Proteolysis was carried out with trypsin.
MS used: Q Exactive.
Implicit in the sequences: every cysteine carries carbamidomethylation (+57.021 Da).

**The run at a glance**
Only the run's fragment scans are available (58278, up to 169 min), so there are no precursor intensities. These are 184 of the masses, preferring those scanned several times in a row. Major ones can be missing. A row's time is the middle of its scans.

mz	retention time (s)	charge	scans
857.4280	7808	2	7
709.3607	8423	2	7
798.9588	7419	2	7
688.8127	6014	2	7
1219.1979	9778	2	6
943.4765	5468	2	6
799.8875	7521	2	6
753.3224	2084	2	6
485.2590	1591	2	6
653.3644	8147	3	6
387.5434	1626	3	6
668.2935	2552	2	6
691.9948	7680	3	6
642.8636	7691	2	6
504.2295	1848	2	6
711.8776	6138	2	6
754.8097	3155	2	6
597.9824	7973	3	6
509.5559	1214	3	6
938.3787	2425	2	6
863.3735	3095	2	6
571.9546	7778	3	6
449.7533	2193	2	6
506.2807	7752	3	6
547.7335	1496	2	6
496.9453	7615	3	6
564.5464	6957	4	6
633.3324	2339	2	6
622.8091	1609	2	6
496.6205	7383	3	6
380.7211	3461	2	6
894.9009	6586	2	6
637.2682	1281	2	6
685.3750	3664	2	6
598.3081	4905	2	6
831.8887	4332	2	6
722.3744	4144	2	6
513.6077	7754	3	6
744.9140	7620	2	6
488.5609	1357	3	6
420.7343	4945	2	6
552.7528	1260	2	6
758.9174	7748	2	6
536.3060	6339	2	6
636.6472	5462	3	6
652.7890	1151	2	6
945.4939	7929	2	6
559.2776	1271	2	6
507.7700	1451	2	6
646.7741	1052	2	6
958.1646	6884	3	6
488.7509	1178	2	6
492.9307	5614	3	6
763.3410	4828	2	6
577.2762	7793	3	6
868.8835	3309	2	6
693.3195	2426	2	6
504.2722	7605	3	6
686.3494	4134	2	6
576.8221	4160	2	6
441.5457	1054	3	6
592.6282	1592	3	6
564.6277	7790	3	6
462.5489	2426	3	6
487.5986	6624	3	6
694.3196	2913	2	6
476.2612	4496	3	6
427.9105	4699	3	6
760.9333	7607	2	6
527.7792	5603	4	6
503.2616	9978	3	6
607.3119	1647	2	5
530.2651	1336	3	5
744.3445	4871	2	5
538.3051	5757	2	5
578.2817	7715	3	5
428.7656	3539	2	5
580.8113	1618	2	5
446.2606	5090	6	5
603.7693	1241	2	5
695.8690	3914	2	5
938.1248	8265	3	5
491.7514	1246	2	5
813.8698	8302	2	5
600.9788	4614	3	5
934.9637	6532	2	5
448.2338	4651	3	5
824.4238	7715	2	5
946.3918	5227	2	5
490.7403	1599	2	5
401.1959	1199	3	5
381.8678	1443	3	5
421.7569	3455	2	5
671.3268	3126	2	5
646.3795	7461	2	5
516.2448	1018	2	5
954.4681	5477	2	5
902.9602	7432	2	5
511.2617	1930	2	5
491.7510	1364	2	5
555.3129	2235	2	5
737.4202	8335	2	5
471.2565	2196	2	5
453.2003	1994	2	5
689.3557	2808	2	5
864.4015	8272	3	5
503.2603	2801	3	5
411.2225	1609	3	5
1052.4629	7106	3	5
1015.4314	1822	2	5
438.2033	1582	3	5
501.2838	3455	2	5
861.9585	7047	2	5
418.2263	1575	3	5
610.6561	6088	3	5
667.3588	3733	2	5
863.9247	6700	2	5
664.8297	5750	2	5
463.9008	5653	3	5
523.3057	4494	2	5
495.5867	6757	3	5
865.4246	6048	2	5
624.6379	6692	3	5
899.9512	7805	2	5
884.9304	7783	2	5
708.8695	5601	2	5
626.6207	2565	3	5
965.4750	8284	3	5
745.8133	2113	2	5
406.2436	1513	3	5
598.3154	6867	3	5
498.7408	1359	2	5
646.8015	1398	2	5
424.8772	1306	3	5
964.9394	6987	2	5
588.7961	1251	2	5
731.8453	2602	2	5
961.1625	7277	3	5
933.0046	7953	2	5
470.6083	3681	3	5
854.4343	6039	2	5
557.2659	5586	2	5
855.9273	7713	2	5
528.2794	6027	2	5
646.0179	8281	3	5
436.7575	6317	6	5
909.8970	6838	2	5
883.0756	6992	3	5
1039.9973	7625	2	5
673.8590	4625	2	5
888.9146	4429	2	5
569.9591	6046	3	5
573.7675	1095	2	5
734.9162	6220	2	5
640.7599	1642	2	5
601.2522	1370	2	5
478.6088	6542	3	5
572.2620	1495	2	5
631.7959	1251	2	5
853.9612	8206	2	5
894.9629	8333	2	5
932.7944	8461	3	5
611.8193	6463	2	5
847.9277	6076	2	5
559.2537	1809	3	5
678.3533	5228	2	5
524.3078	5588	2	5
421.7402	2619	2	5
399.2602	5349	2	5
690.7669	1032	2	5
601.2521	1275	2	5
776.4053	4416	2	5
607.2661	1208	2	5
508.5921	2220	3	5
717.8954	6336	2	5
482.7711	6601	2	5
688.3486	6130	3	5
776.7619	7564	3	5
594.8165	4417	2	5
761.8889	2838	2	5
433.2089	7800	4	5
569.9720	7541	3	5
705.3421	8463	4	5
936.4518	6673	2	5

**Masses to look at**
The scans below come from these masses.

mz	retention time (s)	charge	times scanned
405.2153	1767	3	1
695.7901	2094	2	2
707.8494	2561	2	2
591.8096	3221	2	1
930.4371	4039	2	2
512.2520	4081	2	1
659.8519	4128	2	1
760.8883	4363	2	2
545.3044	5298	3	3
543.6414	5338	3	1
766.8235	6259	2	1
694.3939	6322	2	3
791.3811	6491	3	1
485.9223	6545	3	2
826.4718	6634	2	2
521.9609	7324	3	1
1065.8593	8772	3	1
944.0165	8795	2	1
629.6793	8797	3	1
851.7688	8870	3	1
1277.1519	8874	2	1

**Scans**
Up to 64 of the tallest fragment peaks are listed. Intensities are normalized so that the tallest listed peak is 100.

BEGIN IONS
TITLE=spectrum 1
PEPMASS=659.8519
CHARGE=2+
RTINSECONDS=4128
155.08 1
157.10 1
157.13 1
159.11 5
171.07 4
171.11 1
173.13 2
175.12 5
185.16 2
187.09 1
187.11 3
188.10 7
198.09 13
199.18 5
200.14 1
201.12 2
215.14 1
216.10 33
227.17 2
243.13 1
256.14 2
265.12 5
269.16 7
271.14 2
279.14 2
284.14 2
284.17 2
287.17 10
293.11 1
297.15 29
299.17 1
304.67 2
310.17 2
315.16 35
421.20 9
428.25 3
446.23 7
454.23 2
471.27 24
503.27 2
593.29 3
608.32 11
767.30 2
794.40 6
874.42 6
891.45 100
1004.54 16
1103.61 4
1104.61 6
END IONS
Interpretation: NTVIPWHPGAAR (confident)
Fragment ions:
| m/z | ion |
|---|---|
| 175.12 | y1 |
| 471.27 | y5 |
| 608.32 | y6 |
| 304.67 | y6²⁺ |
| 794.40 | y7 |
| 891.45 | y8 |
| 446.23 | y8²⁺ |
| 1004.54 | y9 |
| 1103.61 | y10 |
| 216.10 | b2 |
| 315.16 | b3 |
| 428.25 | b4 |
| 454.23 | y5-NH3 |
| 874.42 | y8-NH3 |
| 198.09 | b2-H2O |
| 297.15 | b3-H2O |
| 188.10 | a2 |
| 287.17 | a3 |
| 155.08 | int. PG |
| 173.13 | int. TV-CO |
| 201.12 | int. TV |
| 256.14 | int. PW-CO |
| 284.14 | int. PW |
| 421.20 | int. PWH |

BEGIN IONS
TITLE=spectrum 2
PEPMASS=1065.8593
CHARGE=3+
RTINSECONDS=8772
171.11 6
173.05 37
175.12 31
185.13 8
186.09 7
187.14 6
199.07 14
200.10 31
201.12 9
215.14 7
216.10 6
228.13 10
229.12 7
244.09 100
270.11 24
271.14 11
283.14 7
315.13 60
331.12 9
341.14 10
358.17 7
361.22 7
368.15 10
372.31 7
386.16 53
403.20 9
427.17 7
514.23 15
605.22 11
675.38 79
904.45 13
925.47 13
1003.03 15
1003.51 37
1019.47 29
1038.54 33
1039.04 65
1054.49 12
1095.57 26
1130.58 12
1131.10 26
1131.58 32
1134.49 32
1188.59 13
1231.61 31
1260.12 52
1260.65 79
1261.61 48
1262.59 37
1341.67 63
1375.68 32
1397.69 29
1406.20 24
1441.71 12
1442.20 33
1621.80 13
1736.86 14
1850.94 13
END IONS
Interpretation: DGAAAQYGSDAIAGVLNFVLKDDNDGGSLSVR (confident)
Fragment ions:
| m/z | ion |
|---|---|
| 175.12 | y1 |
| 361.22 | y3 |
| 675.38 | y7 |
| 904.45 | y9 |
| 1019.47 | y10 |
| 1134.49 | y11 |
| 1262.59 | y12 |
| 1375.68 | y13 |
| 1621.80 | y15 |
| 1003.03 | y19²⁺ |
| 1038.54 | y20²⁺ |
| 1130.58 | y22²⁺ |
| 1231.61 | y24²⁺ |
| 1260.12 | y25²⁺ |
| 1341.67 | y26²⁺ |
| 173.05 | b2 |
| 244.09 | b3 |
| 315.13 | b4 |
| 386.16 | b5 |
| 514.23 | b6 |
| 368.15 | b5-H2O |
| 216.10 | a3 |
| 358.17 | a5 |
| 185.13 | int. AI |
| 200.10 | int. AQ |
| 201.12 | int. SL |
| 228.13 | int. LN |
| 271.14 | int. AAQ |
| 331.12 | int. GSDA |
| 1039.04 | y20²⁺ M+1 |

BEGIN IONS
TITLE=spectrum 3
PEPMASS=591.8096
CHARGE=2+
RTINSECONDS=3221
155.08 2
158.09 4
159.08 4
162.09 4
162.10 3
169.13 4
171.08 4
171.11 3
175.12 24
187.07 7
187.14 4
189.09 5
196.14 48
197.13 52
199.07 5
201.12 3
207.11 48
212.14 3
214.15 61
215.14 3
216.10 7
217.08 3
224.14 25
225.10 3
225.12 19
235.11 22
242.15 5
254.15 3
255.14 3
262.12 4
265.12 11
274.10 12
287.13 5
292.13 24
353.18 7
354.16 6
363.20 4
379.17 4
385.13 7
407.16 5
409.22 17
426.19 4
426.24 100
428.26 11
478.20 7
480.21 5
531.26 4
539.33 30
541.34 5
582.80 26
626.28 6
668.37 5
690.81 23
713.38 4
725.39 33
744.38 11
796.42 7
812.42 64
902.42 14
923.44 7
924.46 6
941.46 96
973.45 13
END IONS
Interpretation: QIESGEIPGPR (confident)
Fragment ions:
| m/z | ion |
|---|---|
| 175.12 | y1 |
| 426.24 | y4 |
| 539.33 | y5 |
| 668.37 | y6 |
| 725.39 | y7 |
| 812.42 | y8 |
| 941.46 | y9 |
| 242.15 | b2 |
| 158.09 | y1-NH3 |
| 255.14 | y2-NH3 |
| 409.22 | y4-NH3 |
| 224.14 | b2-H2O |
| 225.12 | b2-NH3 |
| 353.18 | b3-H2O |
| 354.16 | b3-NH3 |
| 626.28 | b6-H2O |
| 214.15 | a2 |
| 582.80 | precursor-H2O²⁺ |
| 155.08 | int. PG |
| 159.08 | int. GE-CO |
| 187.07 | int. GE |
| 189.09 | int. ES-CO |
| 199.07 | int. ES-H2O |
| 217.08 | int. ES |
| 274.10 | int. ESG |

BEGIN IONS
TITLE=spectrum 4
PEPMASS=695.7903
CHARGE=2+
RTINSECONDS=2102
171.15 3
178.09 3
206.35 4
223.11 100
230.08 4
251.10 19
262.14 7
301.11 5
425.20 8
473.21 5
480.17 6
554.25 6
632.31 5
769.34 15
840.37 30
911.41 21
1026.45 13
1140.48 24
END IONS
Interpretation: SYNDAATNEYDK (confident)
Fragment ions:
| m/z | ion |
|---|---|
| 262.14 | y2 |
| 425.20 | y3 |
| 554.25 | y4 |
| 769.34 | y6 |
| 840.37 | y7 |
| 911.41 | y8 |
| 1026.45 | y9 |
| 1140.48 | y10 |
| 251.10 | b2 |
| 480.17 | b4 |
| 223.11 | a2 |
| 230.08 | int. ND |
| 301.11 | int. NDA |

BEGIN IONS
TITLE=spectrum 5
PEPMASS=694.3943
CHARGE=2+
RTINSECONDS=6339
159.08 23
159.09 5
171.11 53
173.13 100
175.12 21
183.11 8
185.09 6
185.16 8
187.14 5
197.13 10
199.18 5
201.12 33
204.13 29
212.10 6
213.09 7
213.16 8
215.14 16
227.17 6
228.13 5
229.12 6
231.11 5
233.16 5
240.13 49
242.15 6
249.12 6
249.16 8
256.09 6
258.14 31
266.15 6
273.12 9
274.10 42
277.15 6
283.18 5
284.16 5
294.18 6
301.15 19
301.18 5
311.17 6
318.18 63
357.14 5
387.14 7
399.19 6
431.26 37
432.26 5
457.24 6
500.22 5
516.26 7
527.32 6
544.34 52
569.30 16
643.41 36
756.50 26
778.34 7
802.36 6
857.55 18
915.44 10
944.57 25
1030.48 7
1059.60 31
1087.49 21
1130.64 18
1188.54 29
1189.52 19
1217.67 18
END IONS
Interpretation: GLSADSTLVLLNGK (confident)
Fragment ions:
| m/z | ion |
|---|---|
| 204.13 | y2 |
| 318.18 | y3 |
| 431.26 | y4 |
| 544.34 | y5 |
| 643.41 | y6 |
| 756.50 | y7 |
| 857.55 | y8 |
| 944.57 | y9 |
| 1059.60 | y10 |
| 1130.64 | y11 |
| 1217.67 | y12 |
| 171.11 | b2 |
| 258.14 | b3 |
| 301.15 | y3-NH3 |
| 527.32 | y5-NH3 |
| 240.13 | b3-H2O |
| 311.17 | b4-H2O |
| 159.08 | int. SA |
| 173.13 | int. LS-CO |
| 183.11 | int. LS-H2O |
| 185.16 | int. LV-CO |
| 187.14 | int. TL-CO |
| 197.13 | int. TL-H2O |
| 199.18 | int. LL-CO |
| 201.12 | int. LS |
| 213.16 | int. LV |
| 215.14 | int. TL |
| 227.17 | int. LL |
| 228.13 | int. LN |
| 256.09 | int. SAD-H2O |
| 274.10 | int. SAD |

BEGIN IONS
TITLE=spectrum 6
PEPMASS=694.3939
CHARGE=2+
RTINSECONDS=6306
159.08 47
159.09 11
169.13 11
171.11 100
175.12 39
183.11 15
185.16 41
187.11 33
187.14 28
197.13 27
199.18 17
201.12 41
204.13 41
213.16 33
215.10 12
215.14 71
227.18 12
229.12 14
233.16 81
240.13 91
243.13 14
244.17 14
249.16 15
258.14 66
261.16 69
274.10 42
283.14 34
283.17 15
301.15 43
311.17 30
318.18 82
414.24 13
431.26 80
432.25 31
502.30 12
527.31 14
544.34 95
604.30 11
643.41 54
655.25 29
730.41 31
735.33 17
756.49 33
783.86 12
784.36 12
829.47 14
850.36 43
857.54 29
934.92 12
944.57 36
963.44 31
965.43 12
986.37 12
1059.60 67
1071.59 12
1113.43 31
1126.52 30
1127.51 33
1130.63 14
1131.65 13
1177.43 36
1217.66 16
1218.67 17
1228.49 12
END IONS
Same precursor as scan 5. Recurring here: that scan's y5, y6, y7, y8, y9, y10, y11 and y12.
Interpretation: GLSADSTLVLLNGK (confident)
Fragment ions:
| m/z | ion |
|---|---|
| 204.13 | y2 |
| 318.18 | y3 |
| 431.26 | y4 |
| 544.34 | y5 |
| 643.41 | y6 |
| 756.49 | y7 |
| 857.54 | y8 |
| 944.57 | y9 |
| 1059.60 | y10 |
| 1130.63 | y11 |
| 1217.66 | y12 |
| 171.11 | b2 |
| 258.14 | b3 |
| 187.11 | y2-NH3 |
| 301.15 | y3-NH3 |
| 414.24 | y4-NH3 |
| 527.31 | y5-NH3 |
| 240.13 | b3-H2O |
| 311.17 | b4-H2O |
| 159.08 | int. SA |
| 183.11 | int. LS-H2O |
| 185.16 | int. LV-CO |
| 187.14 | int. TL-CO |
| 197.13 | int. TL-H2O |
| 199.18 | int. LL-CO |
| 201.12 | int. LS |
| 213.16 | int. LV |
| 215.14 | int. TL |
| 227.18 | int. LL |
| 274.10 | int. SAD |
| 1218.67 | y12 M+1 |

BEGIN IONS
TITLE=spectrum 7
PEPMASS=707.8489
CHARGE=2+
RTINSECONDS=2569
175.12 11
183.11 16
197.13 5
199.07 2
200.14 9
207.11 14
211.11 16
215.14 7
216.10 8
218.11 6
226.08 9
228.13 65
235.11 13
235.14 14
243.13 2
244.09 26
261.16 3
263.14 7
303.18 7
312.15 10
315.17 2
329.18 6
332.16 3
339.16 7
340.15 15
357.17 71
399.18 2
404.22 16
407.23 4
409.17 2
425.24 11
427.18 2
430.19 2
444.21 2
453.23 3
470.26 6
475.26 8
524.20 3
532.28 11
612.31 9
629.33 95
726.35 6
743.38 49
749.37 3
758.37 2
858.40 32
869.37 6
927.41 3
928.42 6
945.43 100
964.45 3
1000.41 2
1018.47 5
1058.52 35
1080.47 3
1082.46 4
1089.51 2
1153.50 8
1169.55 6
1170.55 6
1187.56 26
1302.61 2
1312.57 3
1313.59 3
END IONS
Interpretation: LNELSDNPGATQR (confident)
Fragment ions:
| m/z | ion |
|---|---|
| 175.12 | y1 |
| 303.18 | y2 |
| 404.22 | y3 |
| 475.26 | y4 |
| 532.28 | y5 |
| 629.33 | y6 |
| 315.17 | y6²⁺ |
| 743.38 | y7 |
| 858.40 | y8 |
| 945.43 | y9 |
| 1058.52 | y10 |
| 1187.56 | y11 |
| 228.13 | b2 |
| 357.17 | b3 |
| 470.26 | b4 |
| 612.31 | y6-NH3 |
| 726.35 | y7-NH3 |
| 927.41 | y9-H2O |
| 1169.55 | y11-H2O |
| 211.11 | b2-NH3 |
| 339.16 | b3-H2O |
| 340.15 | b3-NH3 |
| 453.23 | b4-NH3 |
| 200.14 | a2 |
| 329.18 | a3 |
| 215.14 | int. EL-CO |
| 216.10 | int. NE-CO |
| 226.08 | int. NE-H2O |
| 243.13 | int. EL |
| 244.09 | int. NE |
| 430.19 | int. LSDN |
| 1170.55 | y11-H2O M+1 |

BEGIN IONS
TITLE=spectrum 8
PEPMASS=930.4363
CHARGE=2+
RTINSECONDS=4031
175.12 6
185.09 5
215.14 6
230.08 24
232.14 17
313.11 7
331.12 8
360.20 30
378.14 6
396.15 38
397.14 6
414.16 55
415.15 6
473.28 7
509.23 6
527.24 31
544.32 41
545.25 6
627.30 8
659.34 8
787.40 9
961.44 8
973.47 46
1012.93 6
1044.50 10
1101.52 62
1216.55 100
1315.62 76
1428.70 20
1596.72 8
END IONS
Interpretation: DNTTLVDGAGEQDAIQGR (confident)
Fragment ions:
| m/z | ion |
|---|---|
| 175.12 | y1 |
| 232.14 | y2 |
| 360.20 | y3 |
| 473.28 | y4 |
| 544.32 | y5 |
| 659.34 | y6 |
| 787.40 | y7 |
| 973.47 | y9 |
| 1044.50 | y10 |
| 1101.52 | y11 |
| 1216.55 | y12 |
| 1315.62 | y13 |
| 1428.70 | y14 |
| 230.08 | b2 |
| 331.12 | b3 |
| 545.25 | b5 |
| 313.11 | b3-H2O |
| 414.16 | b4-H2O |
| 527.24 | b5-H2O |
| 627.30 | b6-NH3 |
| 215.14 | int. TL |

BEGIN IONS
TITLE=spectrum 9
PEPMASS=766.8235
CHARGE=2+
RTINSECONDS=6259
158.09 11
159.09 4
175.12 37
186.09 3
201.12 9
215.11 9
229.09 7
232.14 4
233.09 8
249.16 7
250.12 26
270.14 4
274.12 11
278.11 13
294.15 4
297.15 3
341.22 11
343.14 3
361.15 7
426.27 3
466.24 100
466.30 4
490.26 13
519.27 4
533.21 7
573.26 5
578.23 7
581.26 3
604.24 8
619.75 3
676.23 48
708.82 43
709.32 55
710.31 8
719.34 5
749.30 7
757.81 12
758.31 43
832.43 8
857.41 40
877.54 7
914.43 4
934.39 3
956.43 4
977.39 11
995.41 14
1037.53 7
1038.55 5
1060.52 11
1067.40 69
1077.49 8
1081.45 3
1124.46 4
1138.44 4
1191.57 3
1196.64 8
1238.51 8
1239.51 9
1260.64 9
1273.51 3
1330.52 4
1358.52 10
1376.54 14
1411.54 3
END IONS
Interpretation: NYNFDLYDAYGR, carrying a sodium ion in place of a proton (+21.982 Da) at an undetermined site (probable)
Fragment ions:
| m/z | ion |
|---|---|
| 175.12 | y1 |
| 232.14 | y2 |
| 466.24 | y4 |
| 581.26 | y5 |
| 857.41 | y7 |
| 278.11 | b2 |
| 676.23 | b5 |
| 1067.40 | b8 |
| 1138.44 | b9 |
| 1358.52 | b11 |
| 158.09 | y1-NH3 |
| 215.11 | y2-NH3 |
| 977.39 | y8-NH3 |
| 1124.46 | y9-NH3 |
| 1238.51 | y10-NH3 |
| 619.75 | y10-NH3²⁺ |
| 250.12 | a2 |
| 1330.52 | a11 |
| 757.81 | precursor-H2O²⁺ |
| 758.31 | precursor-NH3²⁺ |
| 1239.51 | y10-NH3 M+1 |

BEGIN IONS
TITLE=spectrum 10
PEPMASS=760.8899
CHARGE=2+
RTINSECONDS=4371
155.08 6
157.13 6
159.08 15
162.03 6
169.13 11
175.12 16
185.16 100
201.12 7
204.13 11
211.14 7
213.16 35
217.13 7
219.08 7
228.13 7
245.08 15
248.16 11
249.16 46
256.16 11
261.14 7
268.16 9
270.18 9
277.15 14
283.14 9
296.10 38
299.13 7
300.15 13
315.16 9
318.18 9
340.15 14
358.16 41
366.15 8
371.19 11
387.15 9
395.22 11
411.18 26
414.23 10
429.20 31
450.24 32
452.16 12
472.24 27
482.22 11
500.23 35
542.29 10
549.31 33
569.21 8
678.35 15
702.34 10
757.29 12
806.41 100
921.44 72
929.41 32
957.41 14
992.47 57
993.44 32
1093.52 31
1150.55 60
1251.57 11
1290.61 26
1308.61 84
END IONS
Interpretation: VIGTGTADGAEVGFAR (confident)
Fragment ions:
| m/z | ion |
|---|---|
| 175.12 | y1 |
| 450.24 | y4 |
| 549.31 | y5 |
| 678.35 | y6 |
| 806.41 | y8 |
| 921.44 | y9 |
| 992.47 | y10 |
| 1093.52 | y11 |
| 1150.55 | y12 |
| 1308.61 | y14 |
| 213.16 | b2 |
| 270.18 | b3 |
| 1290.61 | y14-H2O |
| 702.34 | y15-H2O²⁺ |
| 185.16 | a2 |
| 159.08 | int. GT |
| 300.15 | int. AEV |

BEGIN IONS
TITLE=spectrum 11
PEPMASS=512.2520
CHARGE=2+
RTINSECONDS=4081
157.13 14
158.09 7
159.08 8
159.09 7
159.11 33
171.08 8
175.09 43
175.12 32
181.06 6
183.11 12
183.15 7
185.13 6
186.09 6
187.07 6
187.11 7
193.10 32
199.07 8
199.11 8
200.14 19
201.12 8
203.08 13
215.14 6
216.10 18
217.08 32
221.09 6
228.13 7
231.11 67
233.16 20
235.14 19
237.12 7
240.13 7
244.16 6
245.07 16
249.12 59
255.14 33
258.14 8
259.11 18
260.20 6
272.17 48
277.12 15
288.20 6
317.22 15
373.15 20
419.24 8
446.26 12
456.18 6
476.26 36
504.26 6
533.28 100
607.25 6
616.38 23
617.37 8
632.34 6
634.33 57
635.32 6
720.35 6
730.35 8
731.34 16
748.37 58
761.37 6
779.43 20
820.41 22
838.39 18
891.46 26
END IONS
Interpretation: MASTWEGIK with an M+1 precursor (probable)
Fragment ions:
| m/z | ion |
|---|---|
| 260.20 | y2 |
| 317.22 | y3 |
| 446.26 | y4 |
| 632.34 | y5 |
| 820.41 | y7 |
| 891.46 | y8 |
| 203.08 | b2 |
| 373.15 | b4-H2O |
| 175.09 | a2 |
| 159.09 | Imm-W |

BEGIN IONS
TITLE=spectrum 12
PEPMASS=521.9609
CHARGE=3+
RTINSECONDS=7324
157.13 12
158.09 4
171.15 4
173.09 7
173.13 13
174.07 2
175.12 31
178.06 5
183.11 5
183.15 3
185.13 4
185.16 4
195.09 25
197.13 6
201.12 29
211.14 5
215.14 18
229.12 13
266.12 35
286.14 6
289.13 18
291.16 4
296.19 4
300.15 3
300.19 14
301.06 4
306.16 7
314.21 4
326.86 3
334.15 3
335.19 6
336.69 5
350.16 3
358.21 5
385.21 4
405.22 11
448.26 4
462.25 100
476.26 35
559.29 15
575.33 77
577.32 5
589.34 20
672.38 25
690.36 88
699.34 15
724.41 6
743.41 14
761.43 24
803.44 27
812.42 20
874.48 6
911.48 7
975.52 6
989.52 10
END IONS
Interpretation: GHAPLLTALDIGVMR (confident)
Fragment ions:
| m/z | ion |
|---|---|
| 175.12 | y1 |
| 306.16 | y2 |
| 405.22 | y3 |
| 462.25 | y4 |
| 575.33 | y5 |
| 690.36 | y6 |
| 803.44 | y7 |
| 874.48 | y8 |
| 975.52 | y9 |
| 195.09 | b2 |
| 266.12 | b3 |
| 476.26 | b5 |
| 589.34 | b6 |
| 761.43 | b8 |
| 158.09 | y1-NH3 |
| 289.13 | y2-NH3 |
| 672.38 | b7-H2O |
| 336.69 | b7-H2O²⁺ |
| 743.41 | b8-H2O |
| 448.26 | a5 |
| 157.13 | int. AL-CO |
| 173.09 | int. TA |
| 183.15 | int. PL-CO |
| 185.13 | int. AL |
| 197.13 | int. LT-H2O |
| 201.12 | int. LD-CO |
| 211.14 | int. PL |
| 215.14 | int. LT |
| 229.12 | int. LD |
| 286.14 | int. DIG |
| 300.15 | int. ALD |
| 385.21 | int. DIGV |

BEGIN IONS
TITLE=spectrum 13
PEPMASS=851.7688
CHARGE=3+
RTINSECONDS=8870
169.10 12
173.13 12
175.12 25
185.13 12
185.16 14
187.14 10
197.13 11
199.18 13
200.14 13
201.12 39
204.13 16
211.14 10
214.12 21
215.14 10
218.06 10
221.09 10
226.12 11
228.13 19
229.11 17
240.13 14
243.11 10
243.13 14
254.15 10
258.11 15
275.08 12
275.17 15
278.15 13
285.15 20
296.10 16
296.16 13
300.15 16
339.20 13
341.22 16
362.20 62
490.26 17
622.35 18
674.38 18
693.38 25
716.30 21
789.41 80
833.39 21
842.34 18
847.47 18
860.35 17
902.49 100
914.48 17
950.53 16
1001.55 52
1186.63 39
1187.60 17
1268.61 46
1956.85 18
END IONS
Interpretation: none found

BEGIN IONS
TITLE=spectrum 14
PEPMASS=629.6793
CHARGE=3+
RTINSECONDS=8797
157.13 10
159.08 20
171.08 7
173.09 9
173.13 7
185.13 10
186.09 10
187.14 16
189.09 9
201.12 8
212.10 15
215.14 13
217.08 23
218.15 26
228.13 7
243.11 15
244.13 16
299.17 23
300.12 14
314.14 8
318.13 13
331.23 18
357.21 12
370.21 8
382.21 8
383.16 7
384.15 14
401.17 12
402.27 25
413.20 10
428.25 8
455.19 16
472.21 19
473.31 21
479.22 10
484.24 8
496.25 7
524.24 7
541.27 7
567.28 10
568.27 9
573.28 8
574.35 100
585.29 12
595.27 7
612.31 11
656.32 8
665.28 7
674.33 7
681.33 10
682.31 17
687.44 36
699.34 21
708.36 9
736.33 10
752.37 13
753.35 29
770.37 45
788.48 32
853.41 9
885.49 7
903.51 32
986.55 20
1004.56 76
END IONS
Interpretation: ASAGNALNAITDTITAALAK (confident)
Fragment ions:
| m/z | ion |
|---|---|
| 218.15 | y2 |
| 331.23 | y3 |
| 402.27 | y4 |
| 473.31 | y5 |
| 574.35 | y6 |
| 687.44 | y7 |
| 788.48 | y8 |
| 903.51 | y9 |
| 1004.56 | y10 |
| 159.08 | b2 |
| 401.17 | b5 |
| 472.21 | b6 |
| 585.29 | b7 |
| 699.34 | b8 |
| 770.37 | b9 |
| 201.12 | y2-NH3 |
| 885.49 | y9-H2O |
| 986.55 | y10-H2O |
| 212.10 | b3-H2O |
| 383.16 | b5-H2O |
| 384.15 | b5-NH3 |
| 455.19 | b6-NH3 |
| 567.28 | b7-H2O |
| 568.27 | b7-NH3 |
| 681.33 | b8-H2O |
| 682.31 | b8-NH3 |
| 752.37 | b9-H2O |
| 753.35 | b9-NH3 |
| 157.13 | int. AL-CO |
| 173.09 | int. TA |
| 185.13 | int. AL |
| 186.09 | int. NA |
| 187.14 | int. IT-CO |
| 189.09 | int. TD-CO |
| 215.14 | int. IT |
| 217.08 | int. TD |
| 228.13 | int. LN |
| 243.11 | int. AGN |
| 244.13 | int. TAA |
| 299.17 | int. NAL |
| 300.12 | int. TDT-H2O |
| 314.14 | int. AGNA |
| 318.13 | int. TDT |
| 357.21 | int. ITAA |
| 370.21 | int. ALNA |

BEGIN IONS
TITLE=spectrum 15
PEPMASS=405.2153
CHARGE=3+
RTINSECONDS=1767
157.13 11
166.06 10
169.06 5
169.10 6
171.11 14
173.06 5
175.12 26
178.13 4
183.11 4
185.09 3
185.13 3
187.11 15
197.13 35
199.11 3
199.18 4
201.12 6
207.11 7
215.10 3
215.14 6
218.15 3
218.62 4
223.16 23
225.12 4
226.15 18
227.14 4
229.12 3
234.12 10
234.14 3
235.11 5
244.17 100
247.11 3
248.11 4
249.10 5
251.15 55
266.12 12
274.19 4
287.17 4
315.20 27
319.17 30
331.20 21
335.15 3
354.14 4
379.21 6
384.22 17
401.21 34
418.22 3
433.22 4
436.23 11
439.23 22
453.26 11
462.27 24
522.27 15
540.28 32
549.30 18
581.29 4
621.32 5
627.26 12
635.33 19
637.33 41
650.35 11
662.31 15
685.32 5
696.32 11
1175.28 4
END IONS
Interpretation: LHQGQTSFAPK (confident)
Fragment ions:
| m/z | ion |
|---|---|
| 244.17 | y2 |
| 315.20 | y3 |
| 462.27 | y4 |
| 549.30 | y5 |
| 650.35 | y6 |
| 251.15 | b2 |
| 379.21 | b3 |
| 436.23 | b4 |
| 218.62 | b4²⁺ |
| 226.15 | y2-H2O |
| 223.16 | a2 |

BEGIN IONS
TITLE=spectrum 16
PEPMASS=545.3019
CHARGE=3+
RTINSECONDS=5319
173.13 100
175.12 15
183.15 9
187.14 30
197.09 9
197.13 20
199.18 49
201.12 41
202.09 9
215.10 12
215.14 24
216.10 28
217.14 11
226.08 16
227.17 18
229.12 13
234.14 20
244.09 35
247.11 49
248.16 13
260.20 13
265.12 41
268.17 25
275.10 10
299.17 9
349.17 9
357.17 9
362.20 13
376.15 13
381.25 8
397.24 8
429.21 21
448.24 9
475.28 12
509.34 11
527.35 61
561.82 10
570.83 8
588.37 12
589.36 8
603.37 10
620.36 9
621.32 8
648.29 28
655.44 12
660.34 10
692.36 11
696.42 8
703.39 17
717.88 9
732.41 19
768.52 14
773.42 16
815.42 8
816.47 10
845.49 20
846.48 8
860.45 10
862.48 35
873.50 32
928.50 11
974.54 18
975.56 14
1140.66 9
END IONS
Interpretation: none found

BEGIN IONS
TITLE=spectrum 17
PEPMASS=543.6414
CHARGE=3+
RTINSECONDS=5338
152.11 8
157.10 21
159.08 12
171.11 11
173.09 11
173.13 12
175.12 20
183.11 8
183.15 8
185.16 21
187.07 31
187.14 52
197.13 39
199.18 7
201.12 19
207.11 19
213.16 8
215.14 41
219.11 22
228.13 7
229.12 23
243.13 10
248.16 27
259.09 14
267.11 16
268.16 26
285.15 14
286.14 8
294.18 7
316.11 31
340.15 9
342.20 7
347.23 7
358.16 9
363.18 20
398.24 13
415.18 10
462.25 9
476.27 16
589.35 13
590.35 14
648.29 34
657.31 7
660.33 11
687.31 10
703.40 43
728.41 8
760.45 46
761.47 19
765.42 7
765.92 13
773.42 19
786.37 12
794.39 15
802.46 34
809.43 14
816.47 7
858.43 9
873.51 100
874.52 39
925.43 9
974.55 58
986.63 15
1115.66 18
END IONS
Interpretation: VGEEVEIIGIKDTVK (probable)
Fragment ions:
| m/z | ion |
|---|---|
| 347.23 | y3 |
| 462.25 | y4 |
| 590.35 | y5 |
| 760.45 | y7 |
| 1115.66 | y10 |
| 765.42 | y14²⁺ |
| 157.10 | b2 |
| 286.14 | b3 |
| 415.18 | b4 |

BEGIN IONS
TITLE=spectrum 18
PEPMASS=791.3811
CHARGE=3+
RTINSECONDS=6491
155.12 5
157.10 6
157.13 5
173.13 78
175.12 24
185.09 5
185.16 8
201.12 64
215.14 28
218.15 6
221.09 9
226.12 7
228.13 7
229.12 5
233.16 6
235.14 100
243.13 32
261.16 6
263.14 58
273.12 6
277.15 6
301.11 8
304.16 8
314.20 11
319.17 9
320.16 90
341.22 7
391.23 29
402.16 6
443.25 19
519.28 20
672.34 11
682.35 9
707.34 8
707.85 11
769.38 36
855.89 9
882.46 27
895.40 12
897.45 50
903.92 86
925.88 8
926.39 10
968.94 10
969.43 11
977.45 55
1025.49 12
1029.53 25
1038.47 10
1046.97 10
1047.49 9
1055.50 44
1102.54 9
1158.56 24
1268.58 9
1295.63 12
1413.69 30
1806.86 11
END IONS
Interpretation: unknown

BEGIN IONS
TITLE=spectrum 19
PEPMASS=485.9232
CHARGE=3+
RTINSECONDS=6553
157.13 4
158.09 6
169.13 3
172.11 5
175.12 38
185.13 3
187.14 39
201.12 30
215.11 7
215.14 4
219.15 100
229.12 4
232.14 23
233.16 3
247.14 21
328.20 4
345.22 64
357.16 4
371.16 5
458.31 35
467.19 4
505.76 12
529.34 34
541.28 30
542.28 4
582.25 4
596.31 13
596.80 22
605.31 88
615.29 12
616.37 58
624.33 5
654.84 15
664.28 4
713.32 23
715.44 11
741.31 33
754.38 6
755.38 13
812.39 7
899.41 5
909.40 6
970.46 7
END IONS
Interpretation: FVQAGSEVSALLGR with a sodium ion in place of a proton (+21.982 Da); the site is not settled (probable)
Fragment ions:
| m/z | ion |
|---|---|
| 175.12 | y1 |
| 232.14 | y2 |
| 345.22 | y3 |
| 458.31 | y4 |
| 529.34 | y5 |
| 616.37 | y6 |
| 715.44 | y7 |
| 505.76 | y10²⁺ |
| 541.28 | y11²⁺ |
| 605.31 | y12²⁺ |
| 654.84 | y13²⁺ |
| 247.14 | b2 |
| 741.31 | b7 |
| 158.09 | y1-NH3 |
| 215.11 | y2-NH3 |
| 328.20 | y3-NH3 |
| 596.31 | y12-H2O²⁺ |
| 909.40 | b9-H2O |
| 219.15 | a2 |
| 713.32 | a7 |
| 157.13 | int. AL-CO |
| 185.13 | int. AL |

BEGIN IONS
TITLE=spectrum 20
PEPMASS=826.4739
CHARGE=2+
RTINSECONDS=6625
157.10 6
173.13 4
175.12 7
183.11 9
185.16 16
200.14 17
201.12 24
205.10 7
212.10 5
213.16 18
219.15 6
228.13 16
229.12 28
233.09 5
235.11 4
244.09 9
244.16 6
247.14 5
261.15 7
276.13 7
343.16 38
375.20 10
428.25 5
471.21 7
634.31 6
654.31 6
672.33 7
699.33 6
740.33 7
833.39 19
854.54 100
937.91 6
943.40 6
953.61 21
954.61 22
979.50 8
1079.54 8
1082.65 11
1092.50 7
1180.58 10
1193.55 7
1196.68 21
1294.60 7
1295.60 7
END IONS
Interpretation: VENLNEVPVAVTVLR (confident)
Fragment ions:
| m/z | ion |
|---|---|
| 175.12 | y1 |
| 854.54 | y8 |
| 953.61 | y9 |
| 1082.65 | y10 |
| 1196.68 | y11 |
| 229.12 | b2 |
| 343.16 | b3 |
| 699.33 | b6 |
| 201.12 | a2 |
| 185.16 | int. VL-CO |
| 200.14 | int. NL-CO |
| 213.16 | int. VL |
| 228.13 | int. NL |
| 244.09 | int. EN |
| 471.21 | int. ENLN |
| 954.61 | y9 M+1 |

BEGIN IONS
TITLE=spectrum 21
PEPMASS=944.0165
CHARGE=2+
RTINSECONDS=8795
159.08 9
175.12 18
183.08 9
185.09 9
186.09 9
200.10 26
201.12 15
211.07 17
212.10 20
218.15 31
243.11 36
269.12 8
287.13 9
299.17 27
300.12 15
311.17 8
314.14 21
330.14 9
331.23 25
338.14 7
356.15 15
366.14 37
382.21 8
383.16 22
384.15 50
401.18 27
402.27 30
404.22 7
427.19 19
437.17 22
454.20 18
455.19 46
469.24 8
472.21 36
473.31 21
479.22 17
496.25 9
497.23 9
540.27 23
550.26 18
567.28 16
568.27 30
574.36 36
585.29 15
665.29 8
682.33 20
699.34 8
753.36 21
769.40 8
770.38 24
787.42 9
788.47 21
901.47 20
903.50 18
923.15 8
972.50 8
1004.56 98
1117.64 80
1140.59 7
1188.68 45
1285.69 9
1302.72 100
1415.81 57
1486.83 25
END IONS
The same neutral mass as scan 14, at another charge and at about the same time. The peaks in common include scan 14's b9, y2, y3, y4, y5, y6, y9 and y10.
Interpretation: ASAGNALNAITDTITAALAK (confident)
Fragment ions:
| m/z | ion |
|---|---|
| 218.15 | y2 |
| 331.23 | y3 |
| 402.27 | y4 |
| 473.31 | y5 |
| 574.36 | y6 |
| 903.50 | y9 |
| 1004.56 | y10 |
| 1117.64 | y11 |
| 1188.68 | y12 |
| 1302.72 | y13 |
| 1415.81 | y14 |
| 1486.83 | y15 |
| 159.08 | b2 |
| 287.13 | b4 |
| 401.18 | b5 |
| 472.21 | b6 |
| 585.29 | b7 |
| 699.34 | b8 |
| 770.38 | b9 |
| 201.12 | y2-NH3 |
| 1285.69 | y13-NH3 |
| 212.10 | b3-H2O |
| 269.12 | b4-H2O |
| 383.16 | b5-H2O |
| 384.15 | b5-NH3 |
| 454.20 | b6-H2O |
| 455.19 | b6-NH3 |
| 567.28 | b7-H2O |
| 568.27 | b7-NH3 |
| 753.36 | b9-NH3 |
| 186.09 | int. NA |
| 243.11 | int. AGN |
| 299.17 | int. NAL |
| 314.14 | int. AGNA |
| 330.14 | int. SAGN |

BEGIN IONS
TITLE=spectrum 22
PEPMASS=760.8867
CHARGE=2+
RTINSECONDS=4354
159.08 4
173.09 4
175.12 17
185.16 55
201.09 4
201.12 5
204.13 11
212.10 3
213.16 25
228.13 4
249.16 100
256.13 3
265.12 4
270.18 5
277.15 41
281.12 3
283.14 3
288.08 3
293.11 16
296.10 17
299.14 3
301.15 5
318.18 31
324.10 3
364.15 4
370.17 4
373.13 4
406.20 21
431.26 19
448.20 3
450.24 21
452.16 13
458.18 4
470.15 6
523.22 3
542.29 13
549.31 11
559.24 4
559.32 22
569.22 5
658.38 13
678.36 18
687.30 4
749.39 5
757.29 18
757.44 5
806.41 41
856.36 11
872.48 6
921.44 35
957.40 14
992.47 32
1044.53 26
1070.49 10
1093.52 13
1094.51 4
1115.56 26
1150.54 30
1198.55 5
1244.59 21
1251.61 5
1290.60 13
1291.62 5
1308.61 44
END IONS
Same precursor as scan 10 and at about the same time. Recurring here: that scan's y5, y6, y8, y9, y10, y11, y12 and y14.
Interpretation: VIGTGTADGAEVGFAR (confident)
Fragment ions:
| m/z | ion |
|---|---|
| 175.12 | y1 |
| 450.24 | y4 |
| 549.31 | y5 |
| 678.36 | y6 |
| 749.39 | y7 |
| 806.41 | y8 |
| 921.44 | y9 |
| 992.47 | y10 |
| 1093.52 | y11 |
| 1150.54 | y12 |
| 1308.61 | y14 |
| 213.16 | b2 |
| 270.18 | b3 |
| 1290.60 | y14-H2O |
| 185.16 | a2 |
| 373.13 | int. DGAE |

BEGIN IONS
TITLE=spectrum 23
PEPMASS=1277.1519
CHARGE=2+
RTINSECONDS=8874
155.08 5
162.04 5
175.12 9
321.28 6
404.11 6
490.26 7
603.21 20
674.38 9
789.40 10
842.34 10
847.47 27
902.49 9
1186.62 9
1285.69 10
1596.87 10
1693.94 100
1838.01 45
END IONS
Interpretation: none found

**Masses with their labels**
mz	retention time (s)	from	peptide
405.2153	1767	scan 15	LHQGQTSFAPK
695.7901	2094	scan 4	SYNDAATNEYDK
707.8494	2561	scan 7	LNELSDNPGATQR
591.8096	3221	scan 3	QIESGEIPGPR
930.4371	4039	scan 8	DNTTLVDGAGEQDAIQGR
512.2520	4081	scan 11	MASTWEGIK with an M+1 precursor
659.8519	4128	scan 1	NTVIPWHPGAAR
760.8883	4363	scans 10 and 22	VIGTGTADGAEVGFAR
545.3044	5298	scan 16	unassigned
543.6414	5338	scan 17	VGEEVEIIGIKDTVK
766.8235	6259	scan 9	NYNFDLYDAYGR with a sodium ion in place of a proton (+21.982 Da) (unlocalised)
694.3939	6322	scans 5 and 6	GLSADSTLVLLNGK
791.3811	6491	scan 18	unassigned
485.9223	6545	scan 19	FVQAGSEVSALLGR plus a sodium ion in place of a proton (+21.982 Da), site not determined
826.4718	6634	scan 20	VENLNEVPVAVTVLR
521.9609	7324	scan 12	GHAPLLTALDIGVMR
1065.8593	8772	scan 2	DGAAAQYGSDAIAGVLNFVLKDDNDGGSLSVR
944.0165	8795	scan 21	ASAGNALNAITDTITAALAK
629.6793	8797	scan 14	ASAGNALNAITDTITAALAK
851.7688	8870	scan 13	unassigned
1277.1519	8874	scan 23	unassigned